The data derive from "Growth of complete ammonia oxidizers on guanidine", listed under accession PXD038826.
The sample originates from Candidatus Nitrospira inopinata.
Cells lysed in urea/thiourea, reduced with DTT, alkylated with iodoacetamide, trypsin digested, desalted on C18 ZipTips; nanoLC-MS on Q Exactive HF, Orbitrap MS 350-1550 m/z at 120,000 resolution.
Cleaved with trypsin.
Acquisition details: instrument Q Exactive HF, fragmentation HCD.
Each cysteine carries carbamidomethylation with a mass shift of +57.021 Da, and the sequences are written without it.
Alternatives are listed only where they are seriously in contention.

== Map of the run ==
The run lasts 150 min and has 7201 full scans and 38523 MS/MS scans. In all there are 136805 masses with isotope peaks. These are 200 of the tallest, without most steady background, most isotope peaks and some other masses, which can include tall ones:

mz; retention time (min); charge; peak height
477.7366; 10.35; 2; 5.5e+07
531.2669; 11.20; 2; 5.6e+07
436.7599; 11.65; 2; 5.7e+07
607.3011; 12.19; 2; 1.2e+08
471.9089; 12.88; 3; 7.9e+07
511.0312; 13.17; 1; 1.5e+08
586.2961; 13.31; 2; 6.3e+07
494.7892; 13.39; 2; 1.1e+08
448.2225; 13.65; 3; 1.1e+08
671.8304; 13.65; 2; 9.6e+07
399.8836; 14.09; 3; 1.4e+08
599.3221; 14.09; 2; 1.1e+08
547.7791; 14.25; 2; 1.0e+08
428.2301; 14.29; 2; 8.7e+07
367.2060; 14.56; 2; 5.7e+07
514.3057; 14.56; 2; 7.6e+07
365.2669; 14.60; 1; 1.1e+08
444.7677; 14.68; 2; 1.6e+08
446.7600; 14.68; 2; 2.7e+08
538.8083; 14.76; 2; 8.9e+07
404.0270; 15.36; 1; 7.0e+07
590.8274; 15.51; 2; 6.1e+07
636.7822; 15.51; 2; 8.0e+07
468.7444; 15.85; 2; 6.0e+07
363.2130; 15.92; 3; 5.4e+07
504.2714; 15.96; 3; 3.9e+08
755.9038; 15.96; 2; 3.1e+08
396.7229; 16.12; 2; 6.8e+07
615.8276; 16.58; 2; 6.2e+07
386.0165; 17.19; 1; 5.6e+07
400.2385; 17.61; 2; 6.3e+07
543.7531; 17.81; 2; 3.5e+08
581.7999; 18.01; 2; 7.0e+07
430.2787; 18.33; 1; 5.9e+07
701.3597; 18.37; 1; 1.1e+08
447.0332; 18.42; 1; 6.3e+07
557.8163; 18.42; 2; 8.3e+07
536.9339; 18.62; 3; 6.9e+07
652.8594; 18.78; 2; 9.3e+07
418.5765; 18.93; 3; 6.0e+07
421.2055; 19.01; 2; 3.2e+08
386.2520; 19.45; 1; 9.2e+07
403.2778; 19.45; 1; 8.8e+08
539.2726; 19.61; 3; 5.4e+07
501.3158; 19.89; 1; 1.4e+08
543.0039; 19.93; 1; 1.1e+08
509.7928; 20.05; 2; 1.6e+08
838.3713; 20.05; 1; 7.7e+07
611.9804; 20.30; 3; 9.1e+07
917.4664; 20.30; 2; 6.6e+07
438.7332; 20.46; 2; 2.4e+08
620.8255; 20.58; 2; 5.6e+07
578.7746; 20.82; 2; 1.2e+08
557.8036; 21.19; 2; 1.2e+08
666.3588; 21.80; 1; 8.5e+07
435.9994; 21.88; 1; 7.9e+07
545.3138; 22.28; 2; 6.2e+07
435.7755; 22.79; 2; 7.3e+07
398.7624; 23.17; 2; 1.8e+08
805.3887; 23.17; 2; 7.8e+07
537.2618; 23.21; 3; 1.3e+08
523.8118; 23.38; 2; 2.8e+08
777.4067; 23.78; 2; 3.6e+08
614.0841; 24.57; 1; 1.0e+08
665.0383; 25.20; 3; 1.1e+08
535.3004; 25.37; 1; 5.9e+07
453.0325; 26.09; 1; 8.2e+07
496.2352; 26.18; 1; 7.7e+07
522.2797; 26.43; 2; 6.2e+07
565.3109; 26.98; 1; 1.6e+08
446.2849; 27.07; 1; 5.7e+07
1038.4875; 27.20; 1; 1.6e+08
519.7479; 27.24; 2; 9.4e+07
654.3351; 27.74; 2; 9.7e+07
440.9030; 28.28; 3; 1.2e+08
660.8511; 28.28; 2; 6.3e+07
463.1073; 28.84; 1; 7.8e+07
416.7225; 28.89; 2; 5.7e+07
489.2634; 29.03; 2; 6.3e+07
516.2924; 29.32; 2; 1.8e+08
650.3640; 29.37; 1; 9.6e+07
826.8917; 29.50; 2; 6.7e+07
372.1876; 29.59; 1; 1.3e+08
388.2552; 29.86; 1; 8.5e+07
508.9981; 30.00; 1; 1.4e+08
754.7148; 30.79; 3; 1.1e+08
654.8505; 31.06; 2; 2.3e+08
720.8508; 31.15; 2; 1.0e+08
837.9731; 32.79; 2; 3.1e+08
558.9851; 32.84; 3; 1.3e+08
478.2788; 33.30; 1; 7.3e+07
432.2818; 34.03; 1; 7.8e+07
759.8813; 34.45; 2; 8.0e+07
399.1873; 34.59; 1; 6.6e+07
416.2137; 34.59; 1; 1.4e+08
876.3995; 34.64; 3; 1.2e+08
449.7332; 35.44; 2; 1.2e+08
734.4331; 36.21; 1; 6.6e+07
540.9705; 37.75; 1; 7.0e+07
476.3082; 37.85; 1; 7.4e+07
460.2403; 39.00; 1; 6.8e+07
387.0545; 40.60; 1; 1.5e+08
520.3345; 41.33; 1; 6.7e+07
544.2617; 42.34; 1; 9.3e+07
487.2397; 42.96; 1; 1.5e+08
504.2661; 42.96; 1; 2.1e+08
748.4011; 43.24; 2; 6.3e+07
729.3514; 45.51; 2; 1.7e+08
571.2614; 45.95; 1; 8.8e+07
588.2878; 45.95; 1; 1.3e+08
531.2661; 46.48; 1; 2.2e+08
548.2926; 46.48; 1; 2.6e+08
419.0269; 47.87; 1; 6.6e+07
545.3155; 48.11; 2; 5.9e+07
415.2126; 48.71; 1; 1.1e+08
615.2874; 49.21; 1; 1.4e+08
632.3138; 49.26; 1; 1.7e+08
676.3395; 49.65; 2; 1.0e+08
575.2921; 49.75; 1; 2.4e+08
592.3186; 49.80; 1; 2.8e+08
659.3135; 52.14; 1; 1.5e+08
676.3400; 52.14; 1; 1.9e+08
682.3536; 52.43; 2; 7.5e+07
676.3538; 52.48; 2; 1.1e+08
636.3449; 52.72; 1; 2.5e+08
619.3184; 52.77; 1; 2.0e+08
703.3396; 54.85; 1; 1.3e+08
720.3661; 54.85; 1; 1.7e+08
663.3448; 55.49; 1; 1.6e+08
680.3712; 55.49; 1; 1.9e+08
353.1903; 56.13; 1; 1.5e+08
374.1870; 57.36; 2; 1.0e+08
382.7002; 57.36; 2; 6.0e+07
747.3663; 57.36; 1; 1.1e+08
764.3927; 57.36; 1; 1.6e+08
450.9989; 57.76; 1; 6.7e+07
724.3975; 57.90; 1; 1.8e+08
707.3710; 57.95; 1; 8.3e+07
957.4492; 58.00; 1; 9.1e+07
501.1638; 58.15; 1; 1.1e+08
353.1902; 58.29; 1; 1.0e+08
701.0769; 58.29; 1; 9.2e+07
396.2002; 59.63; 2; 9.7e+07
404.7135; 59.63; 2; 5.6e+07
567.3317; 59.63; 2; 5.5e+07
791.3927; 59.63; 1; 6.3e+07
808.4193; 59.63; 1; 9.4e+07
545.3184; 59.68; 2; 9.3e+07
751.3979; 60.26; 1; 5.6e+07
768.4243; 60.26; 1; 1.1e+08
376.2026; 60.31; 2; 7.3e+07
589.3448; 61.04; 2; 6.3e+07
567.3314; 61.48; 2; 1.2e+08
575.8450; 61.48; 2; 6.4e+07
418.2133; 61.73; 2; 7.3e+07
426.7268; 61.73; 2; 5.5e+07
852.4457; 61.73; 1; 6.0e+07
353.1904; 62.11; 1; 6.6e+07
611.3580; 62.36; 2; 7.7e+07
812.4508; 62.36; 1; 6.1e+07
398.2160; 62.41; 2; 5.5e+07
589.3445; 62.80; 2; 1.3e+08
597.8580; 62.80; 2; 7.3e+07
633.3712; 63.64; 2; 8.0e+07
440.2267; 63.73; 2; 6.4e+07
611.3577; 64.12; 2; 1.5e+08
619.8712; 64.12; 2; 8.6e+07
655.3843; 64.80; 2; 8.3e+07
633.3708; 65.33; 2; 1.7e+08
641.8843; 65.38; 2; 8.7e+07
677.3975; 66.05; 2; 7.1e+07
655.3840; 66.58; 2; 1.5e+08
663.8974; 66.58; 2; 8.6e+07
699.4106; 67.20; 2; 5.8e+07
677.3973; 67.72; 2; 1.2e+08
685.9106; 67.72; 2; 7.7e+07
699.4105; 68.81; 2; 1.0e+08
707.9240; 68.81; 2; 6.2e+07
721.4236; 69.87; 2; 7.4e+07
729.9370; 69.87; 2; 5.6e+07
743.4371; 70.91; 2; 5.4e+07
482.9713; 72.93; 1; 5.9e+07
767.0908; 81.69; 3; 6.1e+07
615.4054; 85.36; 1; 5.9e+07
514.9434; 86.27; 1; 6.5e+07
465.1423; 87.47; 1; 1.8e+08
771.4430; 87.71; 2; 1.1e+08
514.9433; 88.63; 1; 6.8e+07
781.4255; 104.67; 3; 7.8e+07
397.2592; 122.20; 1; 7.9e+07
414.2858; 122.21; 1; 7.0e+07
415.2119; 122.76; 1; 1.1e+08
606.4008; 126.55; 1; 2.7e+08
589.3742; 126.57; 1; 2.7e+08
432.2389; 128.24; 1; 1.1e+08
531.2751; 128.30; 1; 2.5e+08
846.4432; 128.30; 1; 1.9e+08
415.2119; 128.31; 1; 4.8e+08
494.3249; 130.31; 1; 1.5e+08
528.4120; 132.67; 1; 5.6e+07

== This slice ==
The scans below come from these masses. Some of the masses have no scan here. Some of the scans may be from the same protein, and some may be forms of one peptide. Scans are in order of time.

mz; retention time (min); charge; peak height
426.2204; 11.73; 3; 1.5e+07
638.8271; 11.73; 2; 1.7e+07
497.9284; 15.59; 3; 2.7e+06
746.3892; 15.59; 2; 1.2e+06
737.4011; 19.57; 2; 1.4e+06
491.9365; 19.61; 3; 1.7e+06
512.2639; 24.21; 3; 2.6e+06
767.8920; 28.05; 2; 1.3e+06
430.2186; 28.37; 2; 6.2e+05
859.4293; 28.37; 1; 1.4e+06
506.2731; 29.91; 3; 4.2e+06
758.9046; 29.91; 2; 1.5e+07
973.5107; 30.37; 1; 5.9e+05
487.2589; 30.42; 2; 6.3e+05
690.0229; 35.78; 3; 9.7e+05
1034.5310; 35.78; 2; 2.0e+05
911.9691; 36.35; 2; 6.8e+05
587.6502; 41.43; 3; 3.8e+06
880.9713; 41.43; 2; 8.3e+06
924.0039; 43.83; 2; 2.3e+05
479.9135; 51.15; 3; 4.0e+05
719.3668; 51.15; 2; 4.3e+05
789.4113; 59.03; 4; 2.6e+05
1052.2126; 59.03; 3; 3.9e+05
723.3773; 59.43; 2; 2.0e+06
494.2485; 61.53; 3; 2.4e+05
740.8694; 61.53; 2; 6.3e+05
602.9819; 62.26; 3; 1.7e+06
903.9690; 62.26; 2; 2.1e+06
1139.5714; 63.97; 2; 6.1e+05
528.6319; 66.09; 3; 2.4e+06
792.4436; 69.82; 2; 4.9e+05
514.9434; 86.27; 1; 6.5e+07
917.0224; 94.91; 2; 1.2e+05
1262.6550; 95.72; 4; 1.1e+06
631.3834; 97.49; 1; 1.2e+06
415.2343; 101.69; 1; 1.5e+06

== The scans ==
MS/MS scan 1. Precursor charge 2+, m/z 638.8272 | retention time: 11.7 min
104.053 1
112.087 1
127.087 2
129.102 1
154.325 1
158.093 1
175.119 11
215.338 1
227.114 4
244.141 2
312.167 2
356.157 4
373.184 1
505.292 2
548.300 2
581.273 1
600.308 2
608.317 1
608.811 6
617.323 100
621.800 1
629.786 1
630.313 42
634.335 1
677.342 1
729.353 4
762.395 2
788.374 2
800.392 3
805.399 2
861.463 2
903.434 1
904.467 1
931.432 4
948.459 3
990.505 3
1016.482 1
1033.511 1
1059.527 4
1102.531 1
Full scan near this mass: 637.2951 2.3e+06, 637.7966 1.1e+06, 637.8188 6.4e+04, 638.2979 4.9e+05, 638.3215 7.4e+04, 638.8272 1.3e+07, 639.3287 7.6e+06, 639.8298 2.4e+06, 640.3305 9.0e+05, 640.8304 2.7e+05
Putative peptide: SREVQEAMK(carb)R (confidence 90%)
Fragment matches: 104.05 M immonium | 112.09 R-NH3 immonium | 158.09 y1-NH3 | 175.12 y1 | 227.11 b2-NH3 | 244.14 b2 | 356.16 b3-NH3 | 373.18 b3 | 548.30 y4 | 600.31 b5 | 630.31 precursor-NH3^2 | 677.34 y5 | 729.35 b6 | 788.37 y6-NH3 | 800.39 b7 | 805.40 y6 | 903.43 a8 | 904.47 y7 | 931.43 b8 | 1016.48 y8-NH3 | 1033.51 y8 | 1102.53 b9

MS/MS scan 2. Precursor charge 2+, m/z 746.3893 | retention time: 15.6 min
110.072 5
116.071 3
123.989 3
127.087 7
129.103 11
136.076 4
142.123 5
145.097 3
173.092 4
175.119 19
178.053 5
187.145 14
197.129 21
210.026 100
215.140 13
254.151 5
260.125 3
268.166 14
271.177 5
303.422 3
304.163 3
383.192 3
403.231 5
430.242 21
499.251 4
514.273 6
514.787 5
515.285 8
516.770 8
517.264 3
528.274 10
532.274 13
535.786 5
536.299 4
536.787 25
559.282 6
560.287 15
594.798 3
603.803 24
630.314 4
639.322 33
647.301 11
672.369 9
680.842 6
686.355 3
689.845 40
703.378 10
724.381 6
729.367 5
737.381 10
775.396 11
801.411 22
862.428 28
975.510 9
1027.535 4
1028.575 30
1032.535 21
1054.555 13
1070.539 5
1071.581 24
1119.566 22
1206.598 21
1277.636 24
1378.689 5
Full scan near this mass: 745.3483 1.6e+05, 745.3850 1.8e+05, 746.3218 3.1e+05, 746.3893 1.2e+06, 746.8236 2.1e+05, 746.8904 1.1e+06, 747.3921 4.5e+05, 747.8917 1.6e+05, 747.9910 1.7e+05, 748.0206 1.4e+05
Putative peptide: ITASSGLSKDEVER (confidence 99%)
Fragment matches: 145.10 internal TA-CO | 173.09 internal TA | 175.12 y1 | 187.15 a2 | 197.13 b2-H2O | 215.14 b2 | 260.13 internal TAS | 268.17 b3-H2O | 304.16 y2 | 403.23 y3 | 499.25 b6-H2O | 516.77 y9^2 | 517.26 b6 | 532.27 y4 | 560.29 y10^2 | 603.80 y11^2 | 630.31 y12-H2O^2 | 639.32 y12^2 | 647.30 y5 | 680.84 y13-H2O^2 | 689.85 y13^2 | 737.38 precursor-H2O^2 | 775.40 y6 | 862.43 y7 | 975.51 y8 | 1032.54 y9 | 1119.57 y10 | 1206.60 y11 | 1277.64 y12 | 1378.69 y13

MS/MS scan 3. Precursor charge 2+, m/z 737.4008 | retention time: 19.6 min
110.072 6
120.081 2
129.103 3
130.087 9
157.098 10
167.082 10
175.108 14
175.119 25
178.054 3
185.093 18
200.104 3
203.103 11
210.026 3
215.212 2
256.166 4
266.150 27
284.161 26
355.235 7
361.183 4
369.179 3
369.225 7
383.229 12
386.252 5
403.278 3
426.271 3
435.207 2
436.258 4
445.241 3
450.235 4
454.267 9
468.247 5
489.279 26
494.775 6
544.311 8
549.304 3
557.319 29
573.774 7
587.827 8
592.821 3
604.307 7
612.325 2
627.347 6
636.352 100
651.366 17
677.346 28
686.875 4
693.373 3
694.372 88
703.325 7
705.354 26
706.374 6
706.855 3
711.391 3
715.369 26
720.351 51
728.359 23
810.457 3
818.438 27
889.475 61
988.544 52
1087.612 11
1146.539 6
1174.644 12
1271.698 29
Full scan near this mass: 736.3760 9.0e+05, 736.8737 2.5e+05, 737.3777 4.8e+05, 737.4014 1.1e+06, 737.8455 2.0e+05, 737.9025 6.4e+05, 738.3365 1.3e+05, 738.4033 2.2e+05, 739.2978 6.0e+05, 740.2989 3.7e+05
Putative peptide: TTPSVVAITDKGER (confidence 99%)
Fragment matches: 175.11 a2 | 175.12 y1 | 185.09 b2-H2O | 203.10 b2 | 266.15 internal PSV-H2O | 284.16 internal PSV | 361.18 y3 | 369.18 b4-H2O | 383.23 internal PSVV | 445.24 y8^2 | 454.27 internal PSVVA | 468.25 b5-H2O | 489.28 y4 | 494.78 y9^2 | 544.31 y10^2 | 587.83 y11^2 | 604.31 y5 | 627.35 y12-H2O^2 | 636.35 y12^2 | 686.88 y13^2 | 705.35 y6 | 818.44 y7 | 889.48 y8 | 988.54 y9 | 1087.61 y10 | 1174.64 y11 | 1271.70 y12

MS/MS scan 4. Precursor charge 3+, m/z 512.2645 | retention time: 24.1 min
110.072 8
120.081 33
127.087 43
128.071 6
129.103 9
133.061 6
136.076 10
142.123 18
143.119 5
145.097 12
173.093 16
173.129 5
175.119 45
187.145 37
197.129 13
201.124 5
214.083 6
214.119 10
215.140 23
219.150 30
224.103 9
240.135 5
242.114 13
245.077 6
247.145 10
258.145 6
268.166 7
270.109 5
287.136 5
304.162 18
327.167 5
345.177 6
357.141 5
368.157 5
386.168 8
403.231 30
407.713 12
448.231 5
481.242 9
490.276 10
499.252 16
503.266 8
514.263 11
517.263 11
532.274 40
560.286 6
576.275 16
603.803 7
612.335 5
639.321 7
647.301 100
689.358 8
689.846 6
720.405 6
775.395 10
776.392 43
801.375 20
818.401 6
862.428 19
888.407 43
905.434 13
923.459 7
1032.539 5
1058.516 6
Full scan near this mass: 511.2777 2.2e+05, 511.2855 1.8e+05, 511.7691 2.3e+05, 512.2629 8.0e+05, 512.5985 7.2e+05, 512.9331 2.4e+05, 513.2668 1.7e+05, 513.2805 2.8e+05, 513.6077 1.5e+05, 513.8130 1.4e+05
Against scan 2, the neutral mass is about 43.01 Da heavier. Recurring here: scan 2's b2, b6, y1, y2, y3, y4 and y5. Moved by the same mass: scan 2's y6 to 818.40, y7 to 905.43.
Putative peptide: ITASSGLSK(carb)DEVER (confidence 75%) or (carb)-ITASSGLSKDEVER (confidence 10%)
Same sequence; the site is what is uncertain.
Fragment matches for the leading candidate: 145.10 internal TA-CO | 173.09 internal TA | 173.13 internal LS-CO | 175.12 y1 | 187.15 a2 | 197.13 b2-H2O | 201.12 internal LS | 215.14 b2 | 240.14 internal SGL-H2O | 245.08 internal DE | 258.15 internal SGL | 268.17 b3-H2O | 287.14 y2-NH3 | 304.16 y2 | 345.18 internal SSGL | 403.23 y3 | 499.25 b6-H2O | 514.26 y4-H2O | 517.26 b6 | 532.27 y4 | 612.34 b7-H2O | 647.30 y5 | 801.38 y6-NH3 | 818.40 y6 | 888.41 y7-NH3 | 905.43 y7 | 1058.52 y9-NH3

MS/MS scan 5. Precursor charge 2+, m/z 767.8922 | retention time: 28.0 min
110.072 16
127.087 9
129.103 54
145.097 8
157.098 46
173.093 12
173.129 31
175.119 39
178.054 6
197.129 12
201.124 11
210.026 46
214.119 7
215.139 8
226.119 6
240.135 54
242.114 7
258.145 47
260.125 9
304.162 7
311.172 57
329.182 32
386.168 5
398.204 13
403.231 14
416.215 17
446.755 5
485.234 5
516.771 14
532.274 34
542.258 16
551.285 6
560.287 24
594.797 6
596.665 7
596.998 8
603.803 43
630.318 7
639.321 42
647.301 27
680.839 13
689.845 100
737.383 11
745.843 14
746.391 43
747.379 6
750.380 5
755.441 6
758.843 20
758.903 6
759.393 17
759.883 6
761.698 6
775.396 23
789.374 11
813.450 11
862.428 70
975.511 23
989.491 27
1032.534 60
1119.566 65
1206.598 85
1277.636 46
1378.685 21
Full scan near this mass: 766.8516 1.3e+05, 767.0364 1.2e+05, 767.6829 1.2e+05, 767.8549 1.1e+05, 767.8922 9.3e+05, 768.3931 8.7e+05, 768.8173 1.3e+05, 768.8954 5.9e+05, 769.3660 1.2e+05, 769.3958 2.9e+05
Relative to scan 2, the neutral mass is about 43.01 Da heavier. The peaks in common include scan 2's y10, y10^2, y11, y11^2, y12, y12^2, y13 and y13^2. Shifted by that mass: that scan's b2 to 258.15.
Putative peptide: (carb)-ITASSGLSKDEVER (confidence 90%)
Fragment matches: 129.10 a1 | 145.10 internal TA-CO | 157.10 b1 | 173.09 internal TA | 173.13 internal LS-CO | 175.12 y1 | 201.12 internal LS | 240.14 b2-H2O | 242.11 internal TAS-H2O | 258.15 b2 | 260.13 internal TAS | 304.16 y2 | 311.17 b3-H2O | 329.18 b3 | 398.20 b4-H2O | 403.23 y3 | 416.22 b4 | 485.23 b5-H2O | 516.77 y9^2 | 532.27 y4 | 542.26 b6-H2O | 551.29 y10-H2O^2 | 560.29 y10^2 | 594.80 y11-H2O^2 | 603.80 y11^2 | 630.32 y12-H2O^2 | 639.32 y12^2 | 647.30 y5 | 680.84 b13^2 | 689.85 y13^2 | 775.40 y6 | 862.43 y7 | 975.51 y8 | 1032.53 y9 | 1119.57 y10 | 1206.60 y11 | 1277.64 y12 | 1378.69 y13

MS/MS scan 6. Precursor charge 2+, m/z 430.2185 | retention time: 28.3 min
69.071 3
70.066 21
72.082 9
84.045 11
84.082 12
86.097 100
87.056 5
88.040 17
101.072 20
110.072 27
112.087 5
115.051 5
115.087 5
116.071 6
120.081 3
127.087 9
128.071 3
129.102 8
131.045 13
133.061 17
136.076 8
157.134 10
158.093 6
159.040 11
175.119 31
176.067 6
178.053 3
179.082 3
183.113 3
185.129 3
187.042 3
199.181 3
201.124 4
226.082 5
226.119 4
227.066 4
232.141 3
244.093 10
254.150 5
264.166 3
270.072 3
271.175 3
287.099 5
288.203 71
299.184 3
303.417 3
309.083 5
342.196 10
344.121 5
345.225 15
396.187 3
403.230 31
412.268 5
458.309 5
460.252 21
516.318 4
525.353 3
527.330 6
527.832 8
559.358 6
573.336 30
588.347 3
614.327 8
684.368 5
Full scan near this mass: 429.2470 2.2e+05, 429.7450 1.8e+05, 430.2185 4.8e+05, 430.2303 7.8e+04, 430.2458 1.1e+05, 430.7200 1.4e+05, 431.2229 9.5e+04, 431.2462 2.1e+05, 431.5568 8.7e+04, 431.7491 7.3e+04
Putative peptide: (carb)-DQGIDLR (confidence 90%)
Fragment matches: 84.05 Q-NH3 immonium | 86.10 L/I immonium | 88.04 D immonium | 101.07 Q immonium | 112.09 R-NH3 immonium | 131.05 a1 | 158.09 y1-NH3 | 159.04 b1 | 175.12 y1 | 270.07 b2-NH3 | 271.18 y2-NH3 | 287.10 b2 | 288.20 y2 | 342.20 y6-H2O^2 | 344.12 b3 | 403.23 y3 | 516.32 y4 | 573.34 y5 | 684.37 y6-NH3

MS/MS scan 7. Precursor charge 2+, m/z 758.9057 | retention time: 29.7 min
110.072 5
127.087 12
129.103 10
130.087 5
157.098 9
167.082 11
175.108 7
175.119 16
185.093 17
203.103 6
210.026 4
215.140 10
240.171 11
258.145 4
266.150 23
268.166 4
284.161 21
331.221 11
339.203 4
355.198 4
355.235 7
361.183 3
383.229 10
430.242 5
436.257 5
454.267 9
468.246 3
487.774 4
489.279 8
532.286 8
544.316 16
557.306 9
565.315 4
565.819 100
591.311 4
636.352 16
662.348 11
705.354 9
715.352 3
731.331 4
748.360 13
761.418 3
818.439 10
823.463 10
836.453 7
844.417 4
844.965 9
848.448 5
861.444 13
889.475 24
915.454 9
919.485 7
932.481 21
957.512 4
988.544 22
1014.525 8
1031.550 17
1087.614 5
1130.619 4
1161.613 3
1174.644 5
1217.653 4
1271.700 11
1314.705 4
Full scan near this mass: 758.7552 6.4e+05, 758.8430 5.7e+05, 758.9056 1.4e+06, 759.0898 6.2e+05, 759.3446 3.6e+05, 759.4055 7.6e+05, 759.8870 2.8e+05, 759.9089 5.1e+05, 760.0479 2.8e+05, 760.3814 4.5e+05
Compared with scan 3, the neutral mass is about 43.01 Da heavier. Recurring here: scan 3's b2, y1 and y3. Moved by the same mass: scan 3's y4 to 532.29, y6 to 748.36, y7 to 861.44, y8 to 932.48, y9 to 1031.55.
Putative peptide: TTPSVVAITDK(carb)GER (confidence 85%) or another sequence or form (confidence 15%)
Fragment matches: 175.11 a2 | 175.12 y1 | 185.09 b2-H2O | 203.10 b2 | 215.14 internal IT | 266.15 internal PSV-H2O | 284.16 internal PSV | 361.18 y3 | 383.23 internal PSVV | 454.27 internal PSVVA | 468.25 b5-H2O | 532.29 y4 | 557.31 y10-NH3^2 | 565.82 y10^2 | 731.33 y6-NH3 | 748.36 y6 | 844.42 y7-NH3 | 861.44 y7 | 915.45 y8-NH3 | 932.48 y8 | 1014.53 y9-NH3 | 1031.55 y9 | 1130.62 y10 | 1217.65 y11 | 1314.71 y12

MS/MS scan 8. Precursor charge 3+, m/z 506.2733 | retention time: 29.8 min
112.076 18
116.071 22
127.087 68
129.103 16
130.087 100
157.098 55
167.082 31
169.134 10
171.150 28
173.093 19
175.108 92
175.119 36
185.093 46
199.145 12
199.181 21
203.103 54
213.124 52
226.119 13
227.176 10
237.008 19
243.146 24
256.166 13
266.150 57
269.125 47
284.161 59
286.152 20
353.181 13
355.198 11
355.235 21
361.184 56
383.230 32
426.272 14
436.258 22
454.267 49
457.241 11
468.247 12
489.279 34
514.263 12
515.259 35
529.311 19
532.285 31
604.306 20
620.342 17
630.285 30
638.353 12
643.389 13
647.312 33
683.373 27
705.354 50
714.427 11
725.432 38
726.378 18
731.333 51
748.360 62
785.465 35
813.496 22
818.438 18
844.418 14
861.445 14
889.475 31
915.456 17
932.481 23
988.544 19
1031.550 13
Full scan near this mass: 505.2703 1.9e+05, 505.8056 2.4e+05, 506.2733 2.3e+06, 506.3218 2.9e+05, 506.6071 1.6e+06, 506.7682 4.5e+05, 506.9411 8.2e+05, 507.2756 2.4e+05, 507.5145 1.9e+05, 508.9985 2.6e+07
Same neutral mass as scan 7, at another charge and at about the same time. Recurring here: that scan's b2, y1, y3, y4, y6, y7, y8 and y9.
Putative peptide: TTPSVVAITDK(carb)GER (confidence 90%)
Fragment matches: 175.11 a2 | 175.12 y1 | 185.09 b2-H2O | 203.10 b2 | 266.15 internal PSV-H2O | 284.16 internal PSV | 286.15 y2-H2O | 361.18 y3 | 383.23 internal PSVV | 454.27 internal PSVVA | 468.25 b5-H2O | 515.26 y4-NH3 | 532.29 y4 | 630.29 y5-NH3 | 638.35 b7-H2O | 647.31 y5 | 731.33 y6-NH3 | 748.36 y6 | 844.42 y7-NH3 | 861.45 y7 | 915.46 y8-NH3 | 932.48 y8 | 1031.55 y9

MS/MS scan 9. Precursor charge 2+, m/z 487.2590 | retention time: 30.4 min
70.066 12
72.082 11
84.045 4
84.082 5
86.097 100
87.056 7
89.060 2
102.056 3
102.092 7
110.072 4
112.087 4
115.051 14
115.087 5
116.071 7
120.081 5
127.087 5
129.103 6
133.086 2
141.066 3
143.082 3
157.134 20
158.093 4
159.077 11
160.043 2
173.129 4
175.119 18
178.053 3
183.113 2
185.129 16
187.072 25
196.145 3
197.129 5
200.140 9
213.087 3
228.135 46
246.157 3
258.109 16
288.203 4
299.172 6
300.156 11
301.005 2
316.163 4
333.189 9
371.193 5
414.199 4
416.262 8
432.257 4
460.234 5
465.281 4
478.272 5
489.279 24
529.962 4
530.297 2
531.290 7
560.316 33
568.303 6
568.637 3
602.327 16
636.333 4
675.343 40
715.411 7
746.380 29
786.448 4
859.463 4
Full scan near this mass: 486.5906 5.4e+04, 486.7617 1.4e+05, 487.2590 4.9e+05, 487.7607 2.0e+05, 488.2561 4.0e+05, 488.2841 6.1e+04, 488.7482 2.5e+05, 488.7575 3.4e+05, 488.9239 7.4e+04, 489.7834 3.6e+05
Putative peptide: (carb)-ALADAGVSAR (confidence 90%)
Fragment matches: 72.08 V immonium | 86.10 L/I immonium | 87.06 a1 | 112.09 R-NH3 immonium | 115.05 b1 | 141.07 internal SA-H2O | 157.13 internal LA-CO | 158.09 y1-NH3 | 159.08 internal SA | 175.12 y1 | 185.13 internal LA | 187.07 internal AD | 200.14 a2 | 228.14 b2 | 246.16 y2 | 258.11 internal ADA | 299.17 b3 | 300.16 internal LAD | 316.16 y3-NH3 | 333.19 y3 | 371.19 internal LADA | 414.20 b4 | 432.26 y4 | 489.28 y5 | 560.32 y6 | 675.34 y7 | 746.38 y8 | 859.46 y9

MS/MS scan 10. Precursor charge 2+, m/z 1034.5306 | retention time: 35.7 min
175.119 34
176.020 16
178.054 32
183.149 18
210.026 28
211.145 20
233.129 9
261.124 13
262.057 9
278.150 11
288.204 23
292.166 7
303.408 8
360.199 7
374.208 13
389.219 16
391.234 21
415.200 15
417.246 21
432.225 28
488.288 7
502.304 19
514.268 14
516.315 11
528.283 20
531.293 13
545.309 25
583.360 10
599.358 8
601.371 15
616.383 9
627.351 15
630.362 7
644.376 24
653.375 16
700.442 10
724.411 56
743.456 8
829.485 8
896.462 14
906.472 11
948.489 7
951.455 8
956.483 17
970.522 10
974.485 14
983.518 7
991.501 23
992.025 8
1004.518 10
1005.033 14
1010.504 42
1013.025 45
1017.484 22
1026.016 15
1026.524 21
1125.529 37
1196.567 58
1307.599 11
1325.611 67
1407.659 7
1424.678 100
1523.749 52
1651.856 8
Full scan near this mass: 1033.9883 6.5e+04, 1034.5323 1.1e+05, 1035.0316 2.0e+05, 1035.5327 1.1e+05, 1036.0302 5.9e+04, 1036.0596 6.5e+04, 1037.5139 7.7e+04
Putative peptide: LPYK(carb)VVEADNGDAHVELR (confidence 85%) or another sequence or form (confidence 15%)
Fragment matches: 175.12 y1 | 183.15 a2 | 211.15 b2 | 233.13 internal PY-CO | 261.12 internal PY | 288.20 y2 | 374.21 b3 | 417.25 y3 | 432.23 internal PYK(carb) | 516.32 y4 | 528.28 b4-NH3 | 531.29 internal PYK(carb)V | 545.31 b4 | 616.38 a5 | 627.35 b5-NH3 | 630.36 internal PYK(carb)VV | 644.38 b5 | 653.38 y5 | 724.41 y6 | 896.46 y8 | 1010.50 y9 | 1026.02 precursor-NH3^2 | 1026.52 precursor-NH3^2 13C | 1125.53 y10 | 1196.57 y11 | 1307.60 y12-H2O | 1325.61 y12 | 1407.66 y13-NH3 | 1424.68 y13 | 1523.75 y14

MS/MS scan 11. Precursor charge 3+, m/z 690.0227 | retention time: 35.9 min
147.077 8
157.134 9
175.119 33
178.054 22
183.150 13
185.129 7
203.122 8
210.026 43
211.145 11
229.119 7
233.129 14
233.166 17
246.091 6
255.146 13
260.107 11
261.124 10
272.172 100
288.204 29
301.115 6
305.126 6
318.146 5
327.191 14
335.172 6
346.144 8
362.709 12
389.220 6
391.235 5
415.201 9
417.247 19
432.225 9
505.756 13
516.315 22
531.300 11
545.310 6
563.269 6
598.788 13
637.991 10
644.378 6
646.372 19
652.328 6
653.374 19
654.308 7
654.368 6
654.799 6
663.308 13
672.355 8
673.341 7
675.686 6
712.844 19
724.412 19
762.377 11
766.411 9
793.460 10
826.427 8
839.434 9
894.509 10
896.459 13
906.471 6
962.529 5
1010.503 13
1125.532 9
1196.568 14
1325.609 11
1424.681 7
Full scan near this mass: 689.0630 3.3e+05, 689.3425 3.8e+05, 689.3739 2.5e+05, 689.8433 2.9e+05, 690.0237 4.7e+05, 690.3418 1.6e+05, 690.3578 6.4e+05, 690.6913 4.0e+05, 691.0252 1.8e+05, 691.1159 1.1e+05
The same neutral mass as scan 10, in a different charge state and at about the same time. Shared peaks include that scan's y5, y6, y8, y9, y10, y11, y12 and y13.
Putative peptide: LPYK(carb)VVEADNGDAHVELR (confidence 70%) or (carb)-LPYKVVEADNGDAHVELR (confidence 20%)
Same sequence; the site is what is uncertain.
Fragment matches for the leading candidate: 175.12 y1 | 183.15 a2 | 211.15 b2 | 229.12 internal VE | 233.13 internal PY-CO | 261.12 internal PY | 288.20 y2 | 301.12 internal ADN | 327.19 y5^2 | 335.17 internal YK(carb) | 362.71 y6^2 | 417.25 y3 | 432.23 internal PYK(carb) | 505.76 y9^2 | 516.32 y4 | 545.31 b4 | 563.27 y10^2 | 598.79 y11^2 | 644.38 b5 | 652.33 y17^3 | 653.37 y5 | 654.31 y12-H2O^2 | 654.80 y12-NH3^2 | 663.31 y12^2 | 712.84 y13^2 | 724.41 y6 | 762.38 y14^2 | 839.43 y7 | 896.46 y8 | 1010.50 y9 | 1125.53 y10 | 1196.57 y11 | 1325.61 y12 | 1424.68 y13

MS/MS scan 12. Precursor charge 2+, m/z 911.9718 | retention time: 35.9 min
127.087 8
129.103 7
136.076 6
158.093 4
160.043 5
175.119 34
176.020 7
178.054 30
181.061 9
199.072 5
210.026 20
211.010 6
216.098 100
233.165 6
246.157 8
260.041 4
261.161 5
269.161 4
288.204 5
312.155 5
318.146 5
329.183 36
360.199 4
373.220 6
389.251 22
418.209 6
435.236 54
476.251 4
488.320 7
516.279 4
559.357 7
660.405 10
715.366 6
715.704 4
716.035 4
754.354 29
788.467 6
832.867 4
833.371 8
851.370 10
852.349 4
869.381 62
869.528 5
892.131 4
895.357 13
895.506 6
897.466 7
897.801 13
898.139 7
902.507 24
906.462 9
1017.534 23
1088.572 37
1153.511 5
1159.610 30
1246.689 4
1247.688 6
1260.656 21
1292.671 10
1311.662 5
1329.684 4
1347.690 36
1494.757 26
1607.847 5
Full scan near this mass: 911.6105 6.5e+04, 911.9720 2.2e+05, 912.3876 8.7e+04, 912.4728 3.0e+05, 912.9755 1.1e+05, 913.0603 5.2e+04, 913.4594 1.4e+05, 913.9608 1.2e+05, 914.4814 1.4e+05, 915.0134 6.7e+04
Putative peptide: SQIFSTAADNQTAVTIR (confidence 99%)
Fragment matches: 158.09 y1-NH3 | 175.12 y1 | 199.07 b2-NH3 | 216.10 b2 | 233.17 internal IF-CO | 261.16 internal IF | 288.20 y2 | 312.16 b3-NH3 | 329.18 b3 | 389.25 y3 | 476.25 b4 | 488.32 y4 | 559.36 y5 | 660.41 y6 | 788.47 y7 | 902.51 y8 | 1017.53 y9 | 1088.57 y10 | 1159.61 y11 | 1260.66 y12 | 1329.68 y13-H2O | 1347.69 y13 | 1494.76 y14 | 1607.85 y15

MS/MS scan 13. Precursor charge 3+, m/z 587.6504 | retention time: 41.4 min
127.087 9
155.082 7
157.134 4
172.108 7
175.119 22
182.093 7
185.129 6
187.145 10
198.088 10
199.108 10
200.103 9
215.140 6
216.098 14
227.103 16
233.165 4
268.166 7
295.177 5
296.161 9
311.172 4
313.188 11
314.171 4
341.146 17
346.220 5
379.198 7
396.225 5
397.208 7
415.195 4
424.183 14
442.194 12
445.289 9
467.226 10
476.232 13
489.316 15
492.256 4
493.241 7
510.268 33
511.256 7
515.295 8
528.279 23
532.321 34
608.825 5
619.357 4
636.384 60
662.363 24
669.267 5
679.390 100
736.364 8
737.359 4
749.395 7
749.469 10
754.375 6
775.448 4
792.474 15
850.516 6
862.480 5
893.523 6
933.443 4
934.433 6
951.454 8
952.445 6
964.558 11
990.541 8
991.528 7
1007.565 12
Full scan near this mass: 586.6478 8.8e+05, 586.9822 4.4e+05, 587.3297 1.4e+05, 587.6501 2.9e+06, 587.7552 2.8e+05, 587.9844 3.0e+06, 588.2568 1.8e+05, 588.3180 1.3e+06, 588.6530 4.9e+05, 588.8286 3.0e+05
Putative peptide: QAITNPENTIFSVK(carb)R (confidence 90%)
Fragment matches: 157.13 internal AI-CO | 172.11 a2 | 175.12 y1 | 182.09 b2-H2O | 185.13 internal AI | 187.15 internal IT-CO | 198.09 internal TN-H2O | 199.11 internal PE-CO | 200.10 b2 | 215.14 internal IT | 216.10 internal TN | 227.10 internal PE | 295.18 b3-H2O | 296.16 b3-NH3 | 313.19 b3 | 341.15 internal NPE | 346.22 y2 | 396.23 b4-H2O | 397.21 b4-NH3 | 442.19 internal TNPE | 445.29 y3 | 510.27 b5-H2O | 511.26 b5-NH3 | 515.30 y4-NH3 | 528.28 b5 | 532.32 y4 | 608.83 y10-NH3^2 | 662.36 y5-NH3 | 679.39 y5 | 736.36 b7-H2O | 754.38 b7 | 775.45 y6-NH3 | 792.47 y6 | 893.52 y7 | 951.45 b9-H2O | 952.45 b9-NH3 | 990.54 y8-NH3 | 1007.57 y8

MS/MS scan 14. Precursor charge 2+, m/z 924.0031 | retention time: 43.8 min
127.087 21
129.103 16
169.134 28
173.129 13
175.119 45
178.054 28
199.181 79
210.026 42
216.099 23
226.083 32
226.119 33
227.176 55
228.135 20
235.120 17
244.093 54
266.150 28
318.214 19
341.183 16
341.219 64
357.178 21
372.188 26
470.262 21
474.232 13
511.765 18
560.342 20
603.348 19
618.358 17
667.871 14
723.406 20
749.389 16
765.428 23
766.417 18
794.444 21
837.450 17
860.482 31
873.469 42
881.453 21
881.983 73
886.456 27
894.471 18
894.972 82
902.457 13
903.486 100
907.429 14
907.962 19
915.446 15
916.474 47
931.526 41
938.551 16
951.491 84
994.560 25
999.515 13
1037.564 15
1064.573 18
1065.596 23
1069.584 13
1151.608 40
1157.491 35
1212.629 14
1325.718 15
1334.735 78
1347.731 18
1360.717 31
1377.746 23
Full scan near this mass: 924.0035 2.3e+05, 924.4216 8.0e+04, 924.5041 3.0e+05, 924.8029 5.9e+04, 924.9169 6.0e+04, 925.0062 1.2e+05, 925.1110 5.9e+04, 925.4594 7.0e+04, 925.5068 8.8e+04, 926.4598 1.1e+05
Putative peptide: IINEPTAASLAYGLDK(carb)K (confidence 65%) or IINEPTAASLAYGLDKK(carb) (confidence 20%)
Same sequence; the site is what is uncertain.
Fragment matches for the leading candidate: 129.10 y1-H2O | 199.18 a2 | 227.18 b2 | 318.21 y2 | 341.18 internal PTAA | 341.22 b3 | 357.18 internal INE | 470.26 b4 | 603.35 y5 | 749.39 y6-NH3 | 766.42 y6 | 837.45 y7 | 1037.56 y9 | 1064.57 b11-NH3 | 1360.72 y13-NH3 | 1377.75 y13

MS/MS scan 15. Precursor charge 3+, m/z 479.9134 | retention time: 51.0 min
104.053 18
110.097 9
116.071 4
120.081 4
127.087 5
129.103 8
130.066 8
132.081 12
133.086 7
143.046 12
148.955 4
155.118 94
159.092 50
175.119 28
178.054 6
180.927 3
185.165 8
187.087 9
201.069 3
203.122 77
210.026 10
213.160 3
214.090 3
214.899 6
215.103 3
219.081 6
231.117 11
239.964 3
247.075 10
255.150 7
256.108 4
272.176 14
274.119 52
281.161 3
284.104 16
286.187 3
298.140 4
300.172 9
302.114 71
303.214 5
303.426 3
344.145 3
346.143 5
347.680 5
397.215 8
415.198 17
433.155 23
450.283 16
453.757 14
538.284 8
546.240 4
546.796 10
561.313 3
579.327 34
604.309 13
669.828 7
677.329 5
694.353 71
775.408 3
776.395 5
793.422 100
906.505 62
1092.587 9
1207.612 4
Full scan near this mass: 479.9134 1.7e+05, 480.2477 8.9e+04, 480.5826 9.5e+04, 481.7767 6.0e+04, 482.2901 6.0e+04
Putative peptide: VMDWLVDEFKR (confidence 99%)
Fragment matches: 104.05 M immonium | 120.08 F immonium | 159.09 W immonium | 175.12 y1 | 185.17 internal LV-CO | 203.12 a2 | 213.16 internal LV | 215.10 internal VD | 219.08 internal MD-CO | 231.12 b2 | 247.08 internal MD | 272.18 internal WL-CO | 274.12 internal DW-CO | 281.16 y4-H2O^2 | 286.19 y2-NH3 | 300.17 internal WL | 302.11 internal DW | 303.21 y2 | 344.15 internal VDE | 346.14 b3 | 347.68 y5^2 | 397.22 y6^2 | 415.20 internal DWL | 433.16 internal MDW | 450.28 y3 | 453.76 y7^2 | 538.28 y8-NH3^2 | 546.24 internal MDWL | 546.80 y8^2 | 561.31 y4-H2O | 579.33 y4 | 604.31 y9^2 | 669.83 y10^2 | 677.33 y5-NH3 | 694.35 y5 | 775.41 y6-H2O | 776.40 y6-NH3 | 793.42 y6 | 906.51 y7 | 1092.59 y8 | 1207.61 y9

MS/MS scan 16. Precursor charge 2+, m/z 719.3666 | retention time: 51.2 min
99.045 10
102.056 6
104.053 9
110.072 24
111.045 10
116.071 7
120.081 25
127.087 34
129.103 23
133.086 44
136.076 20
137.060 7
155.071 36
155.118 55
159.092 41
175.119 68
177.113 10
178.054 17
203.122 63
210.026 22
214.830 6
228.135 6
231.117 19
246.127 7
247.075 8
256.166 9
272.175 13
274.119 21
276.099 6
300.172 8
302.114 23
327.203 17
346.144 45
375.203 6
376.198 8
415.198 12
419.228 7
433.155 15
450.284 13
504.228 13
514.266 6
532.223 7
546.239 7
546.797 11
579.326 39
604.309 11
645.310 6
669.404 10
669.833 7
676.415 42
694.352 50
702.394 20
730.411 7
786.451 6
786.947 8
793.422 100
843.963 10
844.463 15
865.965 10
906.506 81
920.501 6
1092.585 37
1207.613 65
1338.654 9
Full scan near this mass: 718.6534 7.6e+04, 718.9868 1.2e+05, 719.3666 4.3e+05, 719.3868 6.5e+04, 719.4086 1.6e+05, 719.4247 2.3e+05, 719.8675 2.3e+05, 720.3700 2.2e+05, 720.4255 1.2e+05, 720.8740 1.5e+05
Same neutral mass as scan 15, at another charge and at about the same time. Recurring here: that scan's y5, y6, y7, y8, y8^2, y9, y9^2 and y10^2.
Putative peptide: VMDWLVDEFKR (confidence 99%)
Fragment matches: 102.06 E immonium | 104.05 M immonium | 120.08 F immonium | 159.09 W immonium | 175.12 y1 | 203.12 a2 | 231.12 b2 | 247.08 internal MD | 272.18 internal WL-CO | 274.12 internal DW-CO | 300.17 internal WL | 302.11 internal DW | 346.14 b3 | 415.20 internal DWL | 433.16 internal MDW | 450.28 y3 | 504.23 a4 | 514.27 internal DWLV | 532.22 b4 | 546.24 internal MDWL | 546.80 y8^2 | 579.33 y4 | 604.31 y9^2 | 645.31 b5 | 669.83 y10^2 | 694.35 y5 | 793.42 y6 | 906.51 y7 | 1092.59 y8 | 1207.61 y9 | 1338.65 y10

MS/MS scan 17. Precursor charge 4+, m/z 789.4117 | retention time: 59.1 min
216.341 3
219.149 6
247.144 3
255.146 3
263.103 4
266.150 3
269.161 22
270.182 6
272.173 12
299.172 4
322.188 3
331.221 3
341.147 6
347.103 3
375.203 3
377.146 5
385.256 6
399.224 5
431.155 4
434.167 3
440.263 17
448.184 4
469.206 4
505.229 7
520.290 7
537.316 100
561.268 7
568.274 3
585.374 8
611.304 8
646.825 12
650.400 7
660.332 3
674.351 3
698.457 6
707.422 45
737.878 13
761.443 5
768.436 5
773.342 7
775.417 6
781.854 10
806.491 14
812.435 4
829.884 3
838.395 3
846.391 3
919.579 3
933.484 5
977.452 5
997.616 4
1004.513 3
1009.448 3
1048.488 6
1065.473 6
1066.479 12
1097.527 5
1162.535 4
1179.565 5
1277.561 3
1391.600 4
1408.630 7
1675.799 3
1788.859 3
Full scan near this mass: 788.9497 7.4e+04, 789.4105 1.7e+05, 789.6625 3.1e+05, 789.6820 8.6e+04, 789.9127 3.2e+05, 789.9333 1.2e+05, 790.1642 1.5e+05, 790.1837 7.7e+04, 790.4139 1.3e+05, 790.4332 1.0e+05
Putative peptide: VFQGEREMANDNK(carb)LLGQFDLVGIPPAPR (confidence 90%)
Fragment matches: 219.15 a2 | 247.14 b2 | 255.15 y2-NH3 | 263.10 internal FD | 266.15 internal PPA | 269.16 y5^2 | 270.18 internal LVG | 272.17 y2 | 299.17 internal LGQ | 375.20 b3 | 440.26 y4 | 448.18 internal GQFD | 520.29 y5-NH3 | 537.32 y5 | 561.27 b5 | 650.40 y6 | 707.42 y7 | 773.34 b13-NH3^2 | 781.85 b13^2 | 806.49 y8 | 829.88 b14-NH3^2 | 838.40 b14^2 | 919.58 y9 | 977.45 b8 | 1048.49 b9 | 1162.54 b10 | 1277.56 b11 | 1391.60 b12 | 1675.80 b14 | 1788.86 b15

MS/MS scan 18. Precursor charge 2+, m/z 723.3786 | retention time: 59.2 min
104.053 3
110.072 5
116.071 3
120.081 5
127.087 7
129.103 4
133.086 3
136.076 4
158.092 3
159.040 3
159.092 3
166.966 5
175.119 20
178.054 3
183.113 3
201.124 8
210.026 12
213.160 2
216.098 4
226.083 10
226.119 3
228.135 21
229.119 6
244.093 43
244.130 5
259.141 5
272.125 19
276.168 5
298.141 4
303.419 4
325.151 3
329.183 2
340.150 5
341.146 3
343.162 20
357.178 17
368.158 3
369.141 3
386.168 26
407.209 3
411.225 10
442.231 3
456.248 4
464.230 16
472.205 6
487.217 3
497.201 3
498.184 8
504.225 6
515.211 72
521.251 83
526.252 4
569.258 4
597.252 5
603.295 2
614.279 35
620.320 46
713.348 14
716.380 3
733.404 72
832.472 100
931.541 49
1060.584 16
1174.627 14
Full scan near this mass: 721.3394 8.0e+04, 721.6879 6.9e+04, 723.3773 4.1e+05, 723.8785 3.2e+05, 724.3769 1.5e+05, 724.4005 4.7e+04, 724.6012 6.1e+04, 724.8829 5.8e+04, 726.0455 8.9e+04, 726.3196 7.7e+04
Putative peptide: (carb)-DINEVVLVGGMTR (confidence 80%) or another sequence or form (confidence 20%)
Fragment matches: 104.05 M immonium | 158.09 y1-NH3 | 159.04 b1 | 175.12 y1 | 201.12 internal EV-CO | 213.16 internal VL | 216.10 internal NE-CO | 226.08 internal NE-H2O | 228.14 internal IN | 229.12 internal EV | 244.09 internal NE | 244.13 a2 | 259.14 y2-NH3 | 272.13 b2 | 276.17 y2 | 325.15 internal NEV-H2O | 343.16 internal NEV | 357.18 internal INE | 368.16 b3-H2O | 369.14 b3-NH3 | 386.17 b3 | 407.21 y3 | 442.23 internal NEVV | 456.25 internal INEV | 464.23 y4 | 487.22 a4 | 497.20 b4-H2O | 498.18 b4-NH3 | 504.23 y5-NH3 | 515.21 b4 | 521.25 y5 | 597.25 b5-NH3 | 603.30 y6-NH3 | 614.28 b5 | 620.32 y6 | 713.35 b6 | 716.38 y7-NH3 | 733.40 y7 | 832.47 y8 | 931.54 y9 | 1060.58 y10 | 1174.63 y11

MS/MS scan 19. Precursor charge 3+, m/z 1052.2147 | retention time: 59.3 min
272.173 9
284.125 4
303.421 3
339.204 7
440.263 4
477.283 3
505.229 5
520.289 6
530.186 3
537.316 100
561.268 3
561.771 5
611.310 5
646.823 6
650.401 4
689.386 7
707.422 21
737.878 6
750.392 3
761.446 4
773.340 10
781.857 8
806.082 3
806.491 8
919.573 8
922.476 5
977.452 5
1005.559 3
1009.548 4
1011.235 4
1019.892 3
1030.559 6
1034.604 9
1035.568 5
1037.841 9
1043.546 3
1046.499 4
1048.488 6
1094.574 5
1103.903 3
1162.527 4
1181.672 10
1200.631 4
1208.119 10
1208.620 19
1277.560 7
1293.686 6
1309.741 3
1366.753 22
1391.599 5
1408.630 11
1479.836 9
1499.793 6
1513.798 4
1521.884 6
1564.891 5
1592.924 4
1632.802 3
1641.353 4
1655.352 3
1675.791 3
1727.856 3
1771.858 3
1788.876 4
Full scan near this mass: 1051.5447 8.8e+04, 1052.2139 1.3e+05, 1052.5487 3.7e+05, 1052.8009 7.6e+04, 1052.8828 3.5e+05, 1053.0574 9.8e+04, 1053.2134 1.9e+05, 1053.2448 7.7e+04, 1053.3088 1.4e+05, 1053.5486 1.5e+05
Putative peptide: no peptide assigned

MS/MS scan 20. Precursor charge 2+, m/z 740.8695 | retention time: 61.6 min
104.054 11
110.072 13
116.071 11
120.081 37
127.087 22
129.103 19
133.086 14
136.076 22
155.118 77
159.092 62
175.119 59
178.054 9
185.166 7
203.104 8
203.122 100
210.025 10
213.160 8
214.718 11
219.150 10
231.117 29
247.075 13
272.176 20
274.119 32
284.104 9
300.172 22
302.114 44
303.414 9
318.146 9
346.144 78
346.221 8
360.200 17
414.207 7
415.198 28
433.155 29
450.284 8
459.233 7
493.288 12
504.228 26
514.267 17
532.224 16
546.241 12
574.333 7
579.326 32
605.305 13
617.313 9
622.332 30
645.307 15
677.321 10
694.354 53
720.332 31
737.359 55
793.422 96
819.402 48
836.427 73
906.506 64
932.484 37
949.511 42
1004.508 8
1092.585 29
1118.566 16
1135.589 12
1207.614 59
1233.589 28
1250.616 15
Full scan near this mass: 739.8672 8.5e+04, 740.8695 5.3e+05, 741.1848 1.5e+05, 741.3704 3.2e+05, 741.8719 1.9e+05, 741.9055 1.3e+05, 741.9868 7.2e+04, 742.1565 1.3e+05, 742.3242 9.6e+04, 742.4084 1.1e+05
Against scan 16, this peptide measures about 43.01 Da heavier. The peaks in common include that scan's b2, b3, b4, b5 and y1. Shifted by that mass: scan 16's y3 to 493.29, y4 to 622.33, y5 to 737.36, y6 to 836.43, y7 to 949.51.
Putative peptide: VMDWLVDEFK(carb)R (confidence 90%)
Fragment matches: 104.05 M immonium | 120.08 F immonium | 159.09 W immonium | 175.12 y1 | 185.17 internal LV-CO | 203.12 a2 | 213.16 internal LV | 231.12 b2 | 247.08 internal MD | 272.18 internal WL-CO | 274.12 internal DW-CO | 300.17 internal WL | 302.11 internal DW | 318.15 a3 | 346.14 b3 | 346.22 y2 | 415.20 internal DWL | 433.16 internal MDW | 493.29 y3 | 504.23 a4 | 514.27 internal DWLV | 532.22 b4 | 546.24 internal MDWL | 605.31 y4-NH3 | 617.31 a5 | 622.33 y4 | 645.31 b5 | 720.33 y5-NH3 | 737.36 y5 | 819.40 y6-NH3 | 836.43 y6 | 932.48 y7-NH3 | 949.51 y7 | 1118.57 y8-NH3 | 1135.59 y8 | 1233.59 y9-NH3 | 1250.62 y9

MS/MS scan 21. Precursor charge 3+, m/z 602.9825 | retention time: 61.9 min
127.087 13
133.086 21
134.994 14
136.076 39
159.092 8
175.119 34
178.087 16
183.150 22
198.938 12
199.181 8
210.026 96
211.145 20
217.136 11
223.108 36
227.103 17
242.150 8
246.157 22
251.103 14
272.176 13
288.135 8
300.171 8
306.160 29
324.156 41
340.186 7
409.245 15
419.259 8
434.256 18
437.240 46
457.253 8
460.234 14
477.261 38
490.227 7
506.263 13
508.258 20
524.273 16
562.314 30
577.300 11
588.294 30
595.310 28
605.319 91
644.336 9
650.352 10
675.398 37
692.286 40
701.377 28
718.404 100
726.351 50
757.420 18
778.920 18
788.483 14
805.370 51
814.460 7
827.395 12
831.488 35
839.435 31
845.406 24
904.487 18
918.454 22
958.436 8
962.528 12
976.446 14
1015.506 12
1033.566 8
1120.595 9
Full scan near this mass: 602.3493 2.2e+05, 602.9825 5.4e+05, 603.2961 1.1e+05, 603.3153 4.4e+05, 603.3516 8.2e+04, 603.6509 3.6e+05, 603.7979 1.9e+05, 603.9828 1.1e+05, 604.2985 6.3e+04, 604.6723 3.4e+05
Putative peptide: YSPPEISAMILQK(carb)MR (confidence 90%)
Fragment matches: 136.08 Y immonium | 175.12 y1 | 223.11 a2 | 227.10 internal PE | 242.15 internal LQ | 251.10 b2 | 306.16 y2 | 324.16 internal PPE | 340.19 internal PEI | 437.24 internal PPEI | 460.23 y3-NH3 | 477.26 y3 | 524.27 internal PPEIS | 588.29 y4-NH3 | 595.31 internal PPEISA | 605.32 y4 | 701.38 y5-NH3 | 718.40 y5 | 778.92 y13^2 | 814.46 y6-NH3 | 827.40 b8-H2O | 831.49 y6 | 845.41 b8 | 958.44 b9-H2O | 962.53 y7 | 976.45 b9 | 1033.57 y8 | 1120.60 y9

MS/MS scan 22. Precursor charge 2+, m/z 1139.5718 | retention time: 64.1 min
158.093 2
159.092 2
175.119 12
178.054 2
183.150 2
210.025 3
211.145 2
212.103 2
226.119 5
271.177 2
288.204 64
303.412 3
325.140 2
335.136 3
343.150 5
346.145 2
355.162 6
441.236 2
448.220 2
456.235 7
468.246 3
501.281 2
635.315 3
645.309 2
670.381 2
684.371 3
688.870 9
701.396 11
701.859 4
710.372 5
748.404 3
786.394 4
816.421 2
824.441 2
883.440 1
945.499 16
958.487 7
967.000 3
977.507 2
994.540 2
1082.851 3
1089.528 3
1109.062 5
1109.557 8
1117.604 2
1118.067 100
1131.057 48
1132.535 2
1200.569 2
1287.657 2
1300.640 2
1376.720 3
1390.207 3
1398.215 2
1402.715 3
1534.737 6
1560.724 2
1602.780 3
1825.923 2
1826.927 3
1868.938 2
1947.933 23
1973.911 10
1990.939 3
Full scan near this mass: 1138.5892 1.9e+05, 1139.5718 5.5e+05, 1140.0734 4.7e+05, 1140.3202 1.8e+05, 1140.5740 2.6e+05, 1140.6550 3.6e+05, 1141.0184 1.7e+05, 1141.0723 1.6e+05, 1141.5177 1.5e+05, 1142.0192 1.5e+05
Putative peptide: VMDWLVDEFK(carb)RDQGIDLR (confidence 30%) or another sequence or form (confidence 70%)
Fragment matches: 158.09 y1-NH3 | 159.09 W immonium | 175.12 y1 | 271.18 y2-NH3 | 288.20 y2 | 346.15 b3 | 448.22 internal EFK(carb) | 645.31 b5 | 684.37 y6-NH3 | 701.40 y6 | 701.86 y11-NH3^2 | 710.37 y11^2 | 816.42 y7 | 958.49 y15-NH3^2 | 967.00 y15^2 | 1131.06 precursor-NH3^2 | 1402.72 y11-NH3 | 1560.72 b12-NH3 | 1973.91 b16-NH3 | 1990.94 b16

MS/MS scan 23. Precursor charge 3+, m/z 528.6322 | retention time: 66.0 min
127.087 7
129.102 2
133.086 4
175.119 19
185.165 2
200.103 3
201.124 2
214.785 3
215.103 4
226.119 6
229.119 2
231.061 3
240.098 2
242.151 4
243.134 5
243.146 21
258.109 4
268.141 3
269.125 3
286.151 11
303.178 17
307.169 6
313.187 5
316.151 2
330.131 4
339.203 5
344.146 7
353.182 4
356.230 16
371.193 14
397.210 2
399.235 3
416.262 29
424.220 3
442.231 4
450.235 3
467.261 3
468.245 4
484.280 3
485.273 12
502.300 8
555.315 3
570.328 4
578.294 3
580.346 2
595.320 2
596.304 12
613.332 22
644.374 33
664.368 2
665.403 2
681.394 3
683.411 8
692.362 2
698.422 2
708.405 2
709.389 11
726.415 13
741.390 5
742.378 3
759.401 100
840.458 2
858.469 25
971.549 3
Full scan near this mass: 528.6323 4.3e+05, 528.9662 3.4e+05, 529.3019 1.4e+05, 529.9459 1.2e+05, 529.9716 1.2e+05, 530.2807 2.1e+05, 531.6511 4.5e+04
Putative peptide: AK(carb)LEQLVDDLIQR (confidence 65%) or (carb)-AKLEQLVDDLIQR (confidence 25%)
Same sequence; the site is what is uncertain.
Fragment matches for the leading candidate: 175.12 y1 | 201.12 internal DL-CO | 215.10 internal VD | 226.12 b2-NH3 | 229.12 internal DL | 231.06 internal DD | 240.10 internal EQ-H2O | 242.15 internal QL | 243.13 internal LE | 243.15 b2 | 258.11 internal EQ | 286.15 y2-NH3 | 303.18 y2 | 307.17 b5^2 | 330.13 internal VDD | 339.20 b3-NH3 | 344.15 internal DDL | 353.18 internal LEQ-H2O | 356.23 b3 | 371.19 internal LEQ | 399.24 y3-NH3 | 416.26 y3 | 467.26 b4-H2O | 468.25 b4-NH3 | 484.28 internal LEQL | 485.27 b4 | 595.32 b5-H2O | 596.30 b5-NH3 | 613.33 b5 | 644.37 y5 | 698.42 a6 | 708.41 b6-H2O | 709.39 b6-NH3 | 726.42 b6 | 741.39 y6-H2O | 742.38 y6-NH3 | 759.40 y6 | 840.46 y7-H2O | 858.47 y7 | 971.55 y8

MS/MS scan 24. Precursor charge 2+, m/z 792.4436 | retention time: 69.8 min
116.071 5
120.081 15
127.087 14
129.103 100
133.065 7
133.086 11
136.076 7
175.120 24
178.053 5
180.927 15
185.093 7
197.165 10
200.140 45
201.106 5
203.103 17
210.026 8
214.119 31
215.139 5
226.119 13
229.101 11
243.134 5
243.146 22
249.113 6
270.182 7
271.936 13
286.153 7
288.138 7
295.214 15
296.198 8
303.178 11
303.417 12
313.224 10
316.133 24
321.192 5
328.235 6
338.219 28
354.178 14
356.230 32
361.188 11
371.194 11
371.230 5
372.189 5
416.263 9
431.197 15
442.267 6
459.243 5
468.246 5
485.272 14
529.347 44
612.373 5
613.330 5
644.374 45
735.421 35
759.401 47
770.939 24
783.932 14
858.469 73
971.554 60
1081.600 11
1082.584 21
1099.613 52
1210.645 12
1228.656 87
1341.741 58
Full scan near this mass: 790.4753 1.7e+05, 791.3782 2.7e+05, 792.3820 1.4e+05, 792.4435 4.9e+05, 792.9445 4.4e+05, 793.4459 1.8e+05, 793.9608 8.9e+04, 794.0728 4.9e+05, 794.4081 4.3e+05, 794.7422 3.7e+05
Putative peptide: (carb)-AKLEQLVDDLIQR (confidence 75%) or AK(carb)LEQLVDDLIQR (confidence 15%)
Same sequence; the site is what is uncertain.
Fragment matches for the leading candidate: 175.12 y1 | 215.14 internal LE-CO | 226.12 b2-NH3 | 243.13 internal LE | 243.15 b2 | 286.15 y2-NH3 | 303.18 y2 | 328.24 a3 | 338.22 b3-H2O | 356.23 b3 | 371.19 internal LEQ | 371.23 internal KLE | 416.26 y3 | 468.25 b4-NH3 | 485.27 b4 | 529.35 y4 | 613.33 b5 | 644.37 y5 | 735.42 y12^2 | 759.40 y6 | 783.93 precursor-NH3^2 | 858.47 y7 | 971.55 y8 | 1081.60 y9-H2O | 1082.58 y9-NH3 | 1099.61 y9 | 1210.65 y10-H2O | 1228.66 y10 | 1341.74 y11

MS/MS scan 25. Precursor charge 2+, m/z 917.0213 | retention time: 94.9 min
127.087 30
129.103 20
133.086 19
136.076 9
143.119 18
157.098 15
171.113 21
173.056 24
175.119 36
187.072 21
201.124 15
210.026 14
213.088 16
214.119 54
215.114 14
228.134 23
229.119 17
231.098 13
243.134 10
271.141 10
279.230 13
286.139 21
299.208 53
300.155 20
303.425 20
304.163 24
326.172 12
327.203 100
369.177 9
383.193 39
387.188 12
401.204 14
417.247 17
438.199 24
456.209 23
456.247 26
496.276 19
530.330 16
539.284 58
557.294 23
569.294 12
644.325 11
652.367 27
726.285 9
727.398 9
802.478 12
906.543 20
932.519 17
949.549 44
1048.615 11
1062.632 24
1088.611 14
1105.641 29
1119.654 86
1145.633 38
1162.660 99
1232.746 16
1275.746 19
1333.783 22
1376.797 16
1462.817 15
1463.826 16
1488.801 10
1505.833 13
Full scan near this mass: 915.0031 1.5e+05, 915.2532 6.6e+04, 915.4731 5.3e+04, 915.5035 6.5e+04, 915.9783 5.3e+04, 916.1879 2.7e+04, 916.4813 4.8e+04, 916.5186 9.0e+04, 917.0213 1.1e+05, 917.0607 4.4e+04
Putative peptide: SLGIETLGGVFTKLIER (confidence 90%)
Fragment matches: 175.12 y1 | 201.12 b2 | 214.12 internal GGV | 228.13 internal LGG | 300.16 internal GIE | 304.16 y2 | 327.20 internal LGGV | 401.20 internal GIET | 417.25 y3 | 530.33 y4 | 652.37 b13^2 | 906.54 y7 | 1062.63 y9 | 1119.65 y10 | 1232.75 y11 | 1333.78 y12 | 1462.82 y13 | 1463.83 y13 13C

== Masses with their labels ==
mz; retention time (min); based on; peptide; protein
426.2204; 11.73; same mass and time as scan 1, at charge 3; SREVQEAMK(carb)R; dnaK
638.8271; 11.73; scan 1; SREVQEAMK(carb)R; dnaK
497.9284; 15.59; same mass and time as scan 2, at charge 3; ITASSGLSKDEVER; dnaK
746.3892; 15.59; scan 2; ITASSGLSKDEVER; dnaK
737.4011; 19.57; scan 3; TTPSVVAITDKGER; dnaK
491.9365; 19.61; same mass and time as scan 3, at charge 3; TTPSVVAITDKGER; dnaK
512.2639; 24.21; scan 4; ITASSGLSK(carb)DEVER (site uncertain); dnaK
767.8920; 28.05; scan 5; (carb)-ITASSGLSKDEVER; dnaK
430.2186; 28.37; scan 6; (carb)-DQGIDLR; dnaK
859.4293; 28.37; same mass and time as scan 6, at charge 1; (carb)-DQGIDLR; dnaK
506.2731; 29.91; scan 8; TTPSVVAITDK(carb)GER; dnaK
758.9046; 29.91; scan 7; TTPSVVAITDK(carb)GER; dnaK
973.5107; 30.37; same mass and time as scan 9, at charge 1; (carb)-ALADAGVSAR; dnaK
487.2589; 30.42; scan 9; (carb)-ALADAGVSAR; dnaK
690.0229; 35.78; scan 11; LPYK(carb)VVEADNGDAHVELR (site uncertain); dnaK
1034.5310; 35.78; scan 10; LPYK(carb)VVEADNGDAHVELR; dnaK
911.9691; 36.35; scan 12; SQIFSTAADNQTAVTIR; dnaK
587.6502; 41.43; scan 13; QAITNPENTIFSVK(carb)R; dnaK
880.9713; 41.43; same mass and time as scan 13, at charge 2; QAITNPENTIFSVK(carb)R; dnaK
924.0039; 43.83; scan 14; IINEPTAASLAYGLDK(carb)K (site uncertain); dnaK
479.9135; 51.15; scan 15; VMDWLVDEFKR; dnaK
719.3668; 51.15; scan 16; VMDWLVDEFKR; dnaK
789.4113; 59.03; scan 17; VFQGEREMANDNK(carb)LLGQFDLVGIPPAPR; dnaK
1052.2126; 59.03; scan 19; unknown; -
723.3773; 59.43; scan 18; (carb)-DINEVVLVGGMTR (uncertain); dnaK, if the peptide is right
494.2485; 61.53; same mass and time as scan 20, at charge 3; VMDWLVDEFK(carb)R; dnaK
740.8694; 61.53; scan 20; VMDWLVDEFK(carb)R; dnaK
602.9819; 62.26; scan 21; YSPPEISAMILQK(carb)MR; dnaK
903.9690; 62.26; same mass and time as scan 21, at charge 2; YSPPEISAMILQK(carb)MR; dnaK
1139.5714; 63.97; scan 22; VMDWLVDEFK(carb)RDQGIDLR (only a guess); dnaK, if the peptide is right
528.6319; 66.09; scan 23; AK(carb)LEQLVDDLIQR (site uncertain); dnaK
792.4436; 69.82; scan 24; (carb)-AKLEQLVDDLIQR (site uncertain); dnaK
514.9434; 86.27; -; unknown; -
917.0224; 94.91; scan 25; SLGIETLGGVFTKLIER; dnaK
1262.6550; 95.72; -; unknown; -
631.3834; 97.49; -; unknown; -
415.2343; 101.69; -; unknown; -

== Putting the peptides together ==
- Scans 1, 2, 3, 4, 5, 6, 7, 8, 9, 10, 11, 12, 13, 14, 15, 16, 17, 20, 21, 23, 24 and 25: 14 peptides of Chaperone protein DnaK (dnaK, A0A0S4KWA8, Candidatus Nitrospira). These scans cover residues 35-48, 57-71, 79-106, 110-124, 168-184, 231-248, 298-310, 318-327, 393-409, 418-462 and 496-509 of its 643 residues. Scans 18 and 22 may belong here too.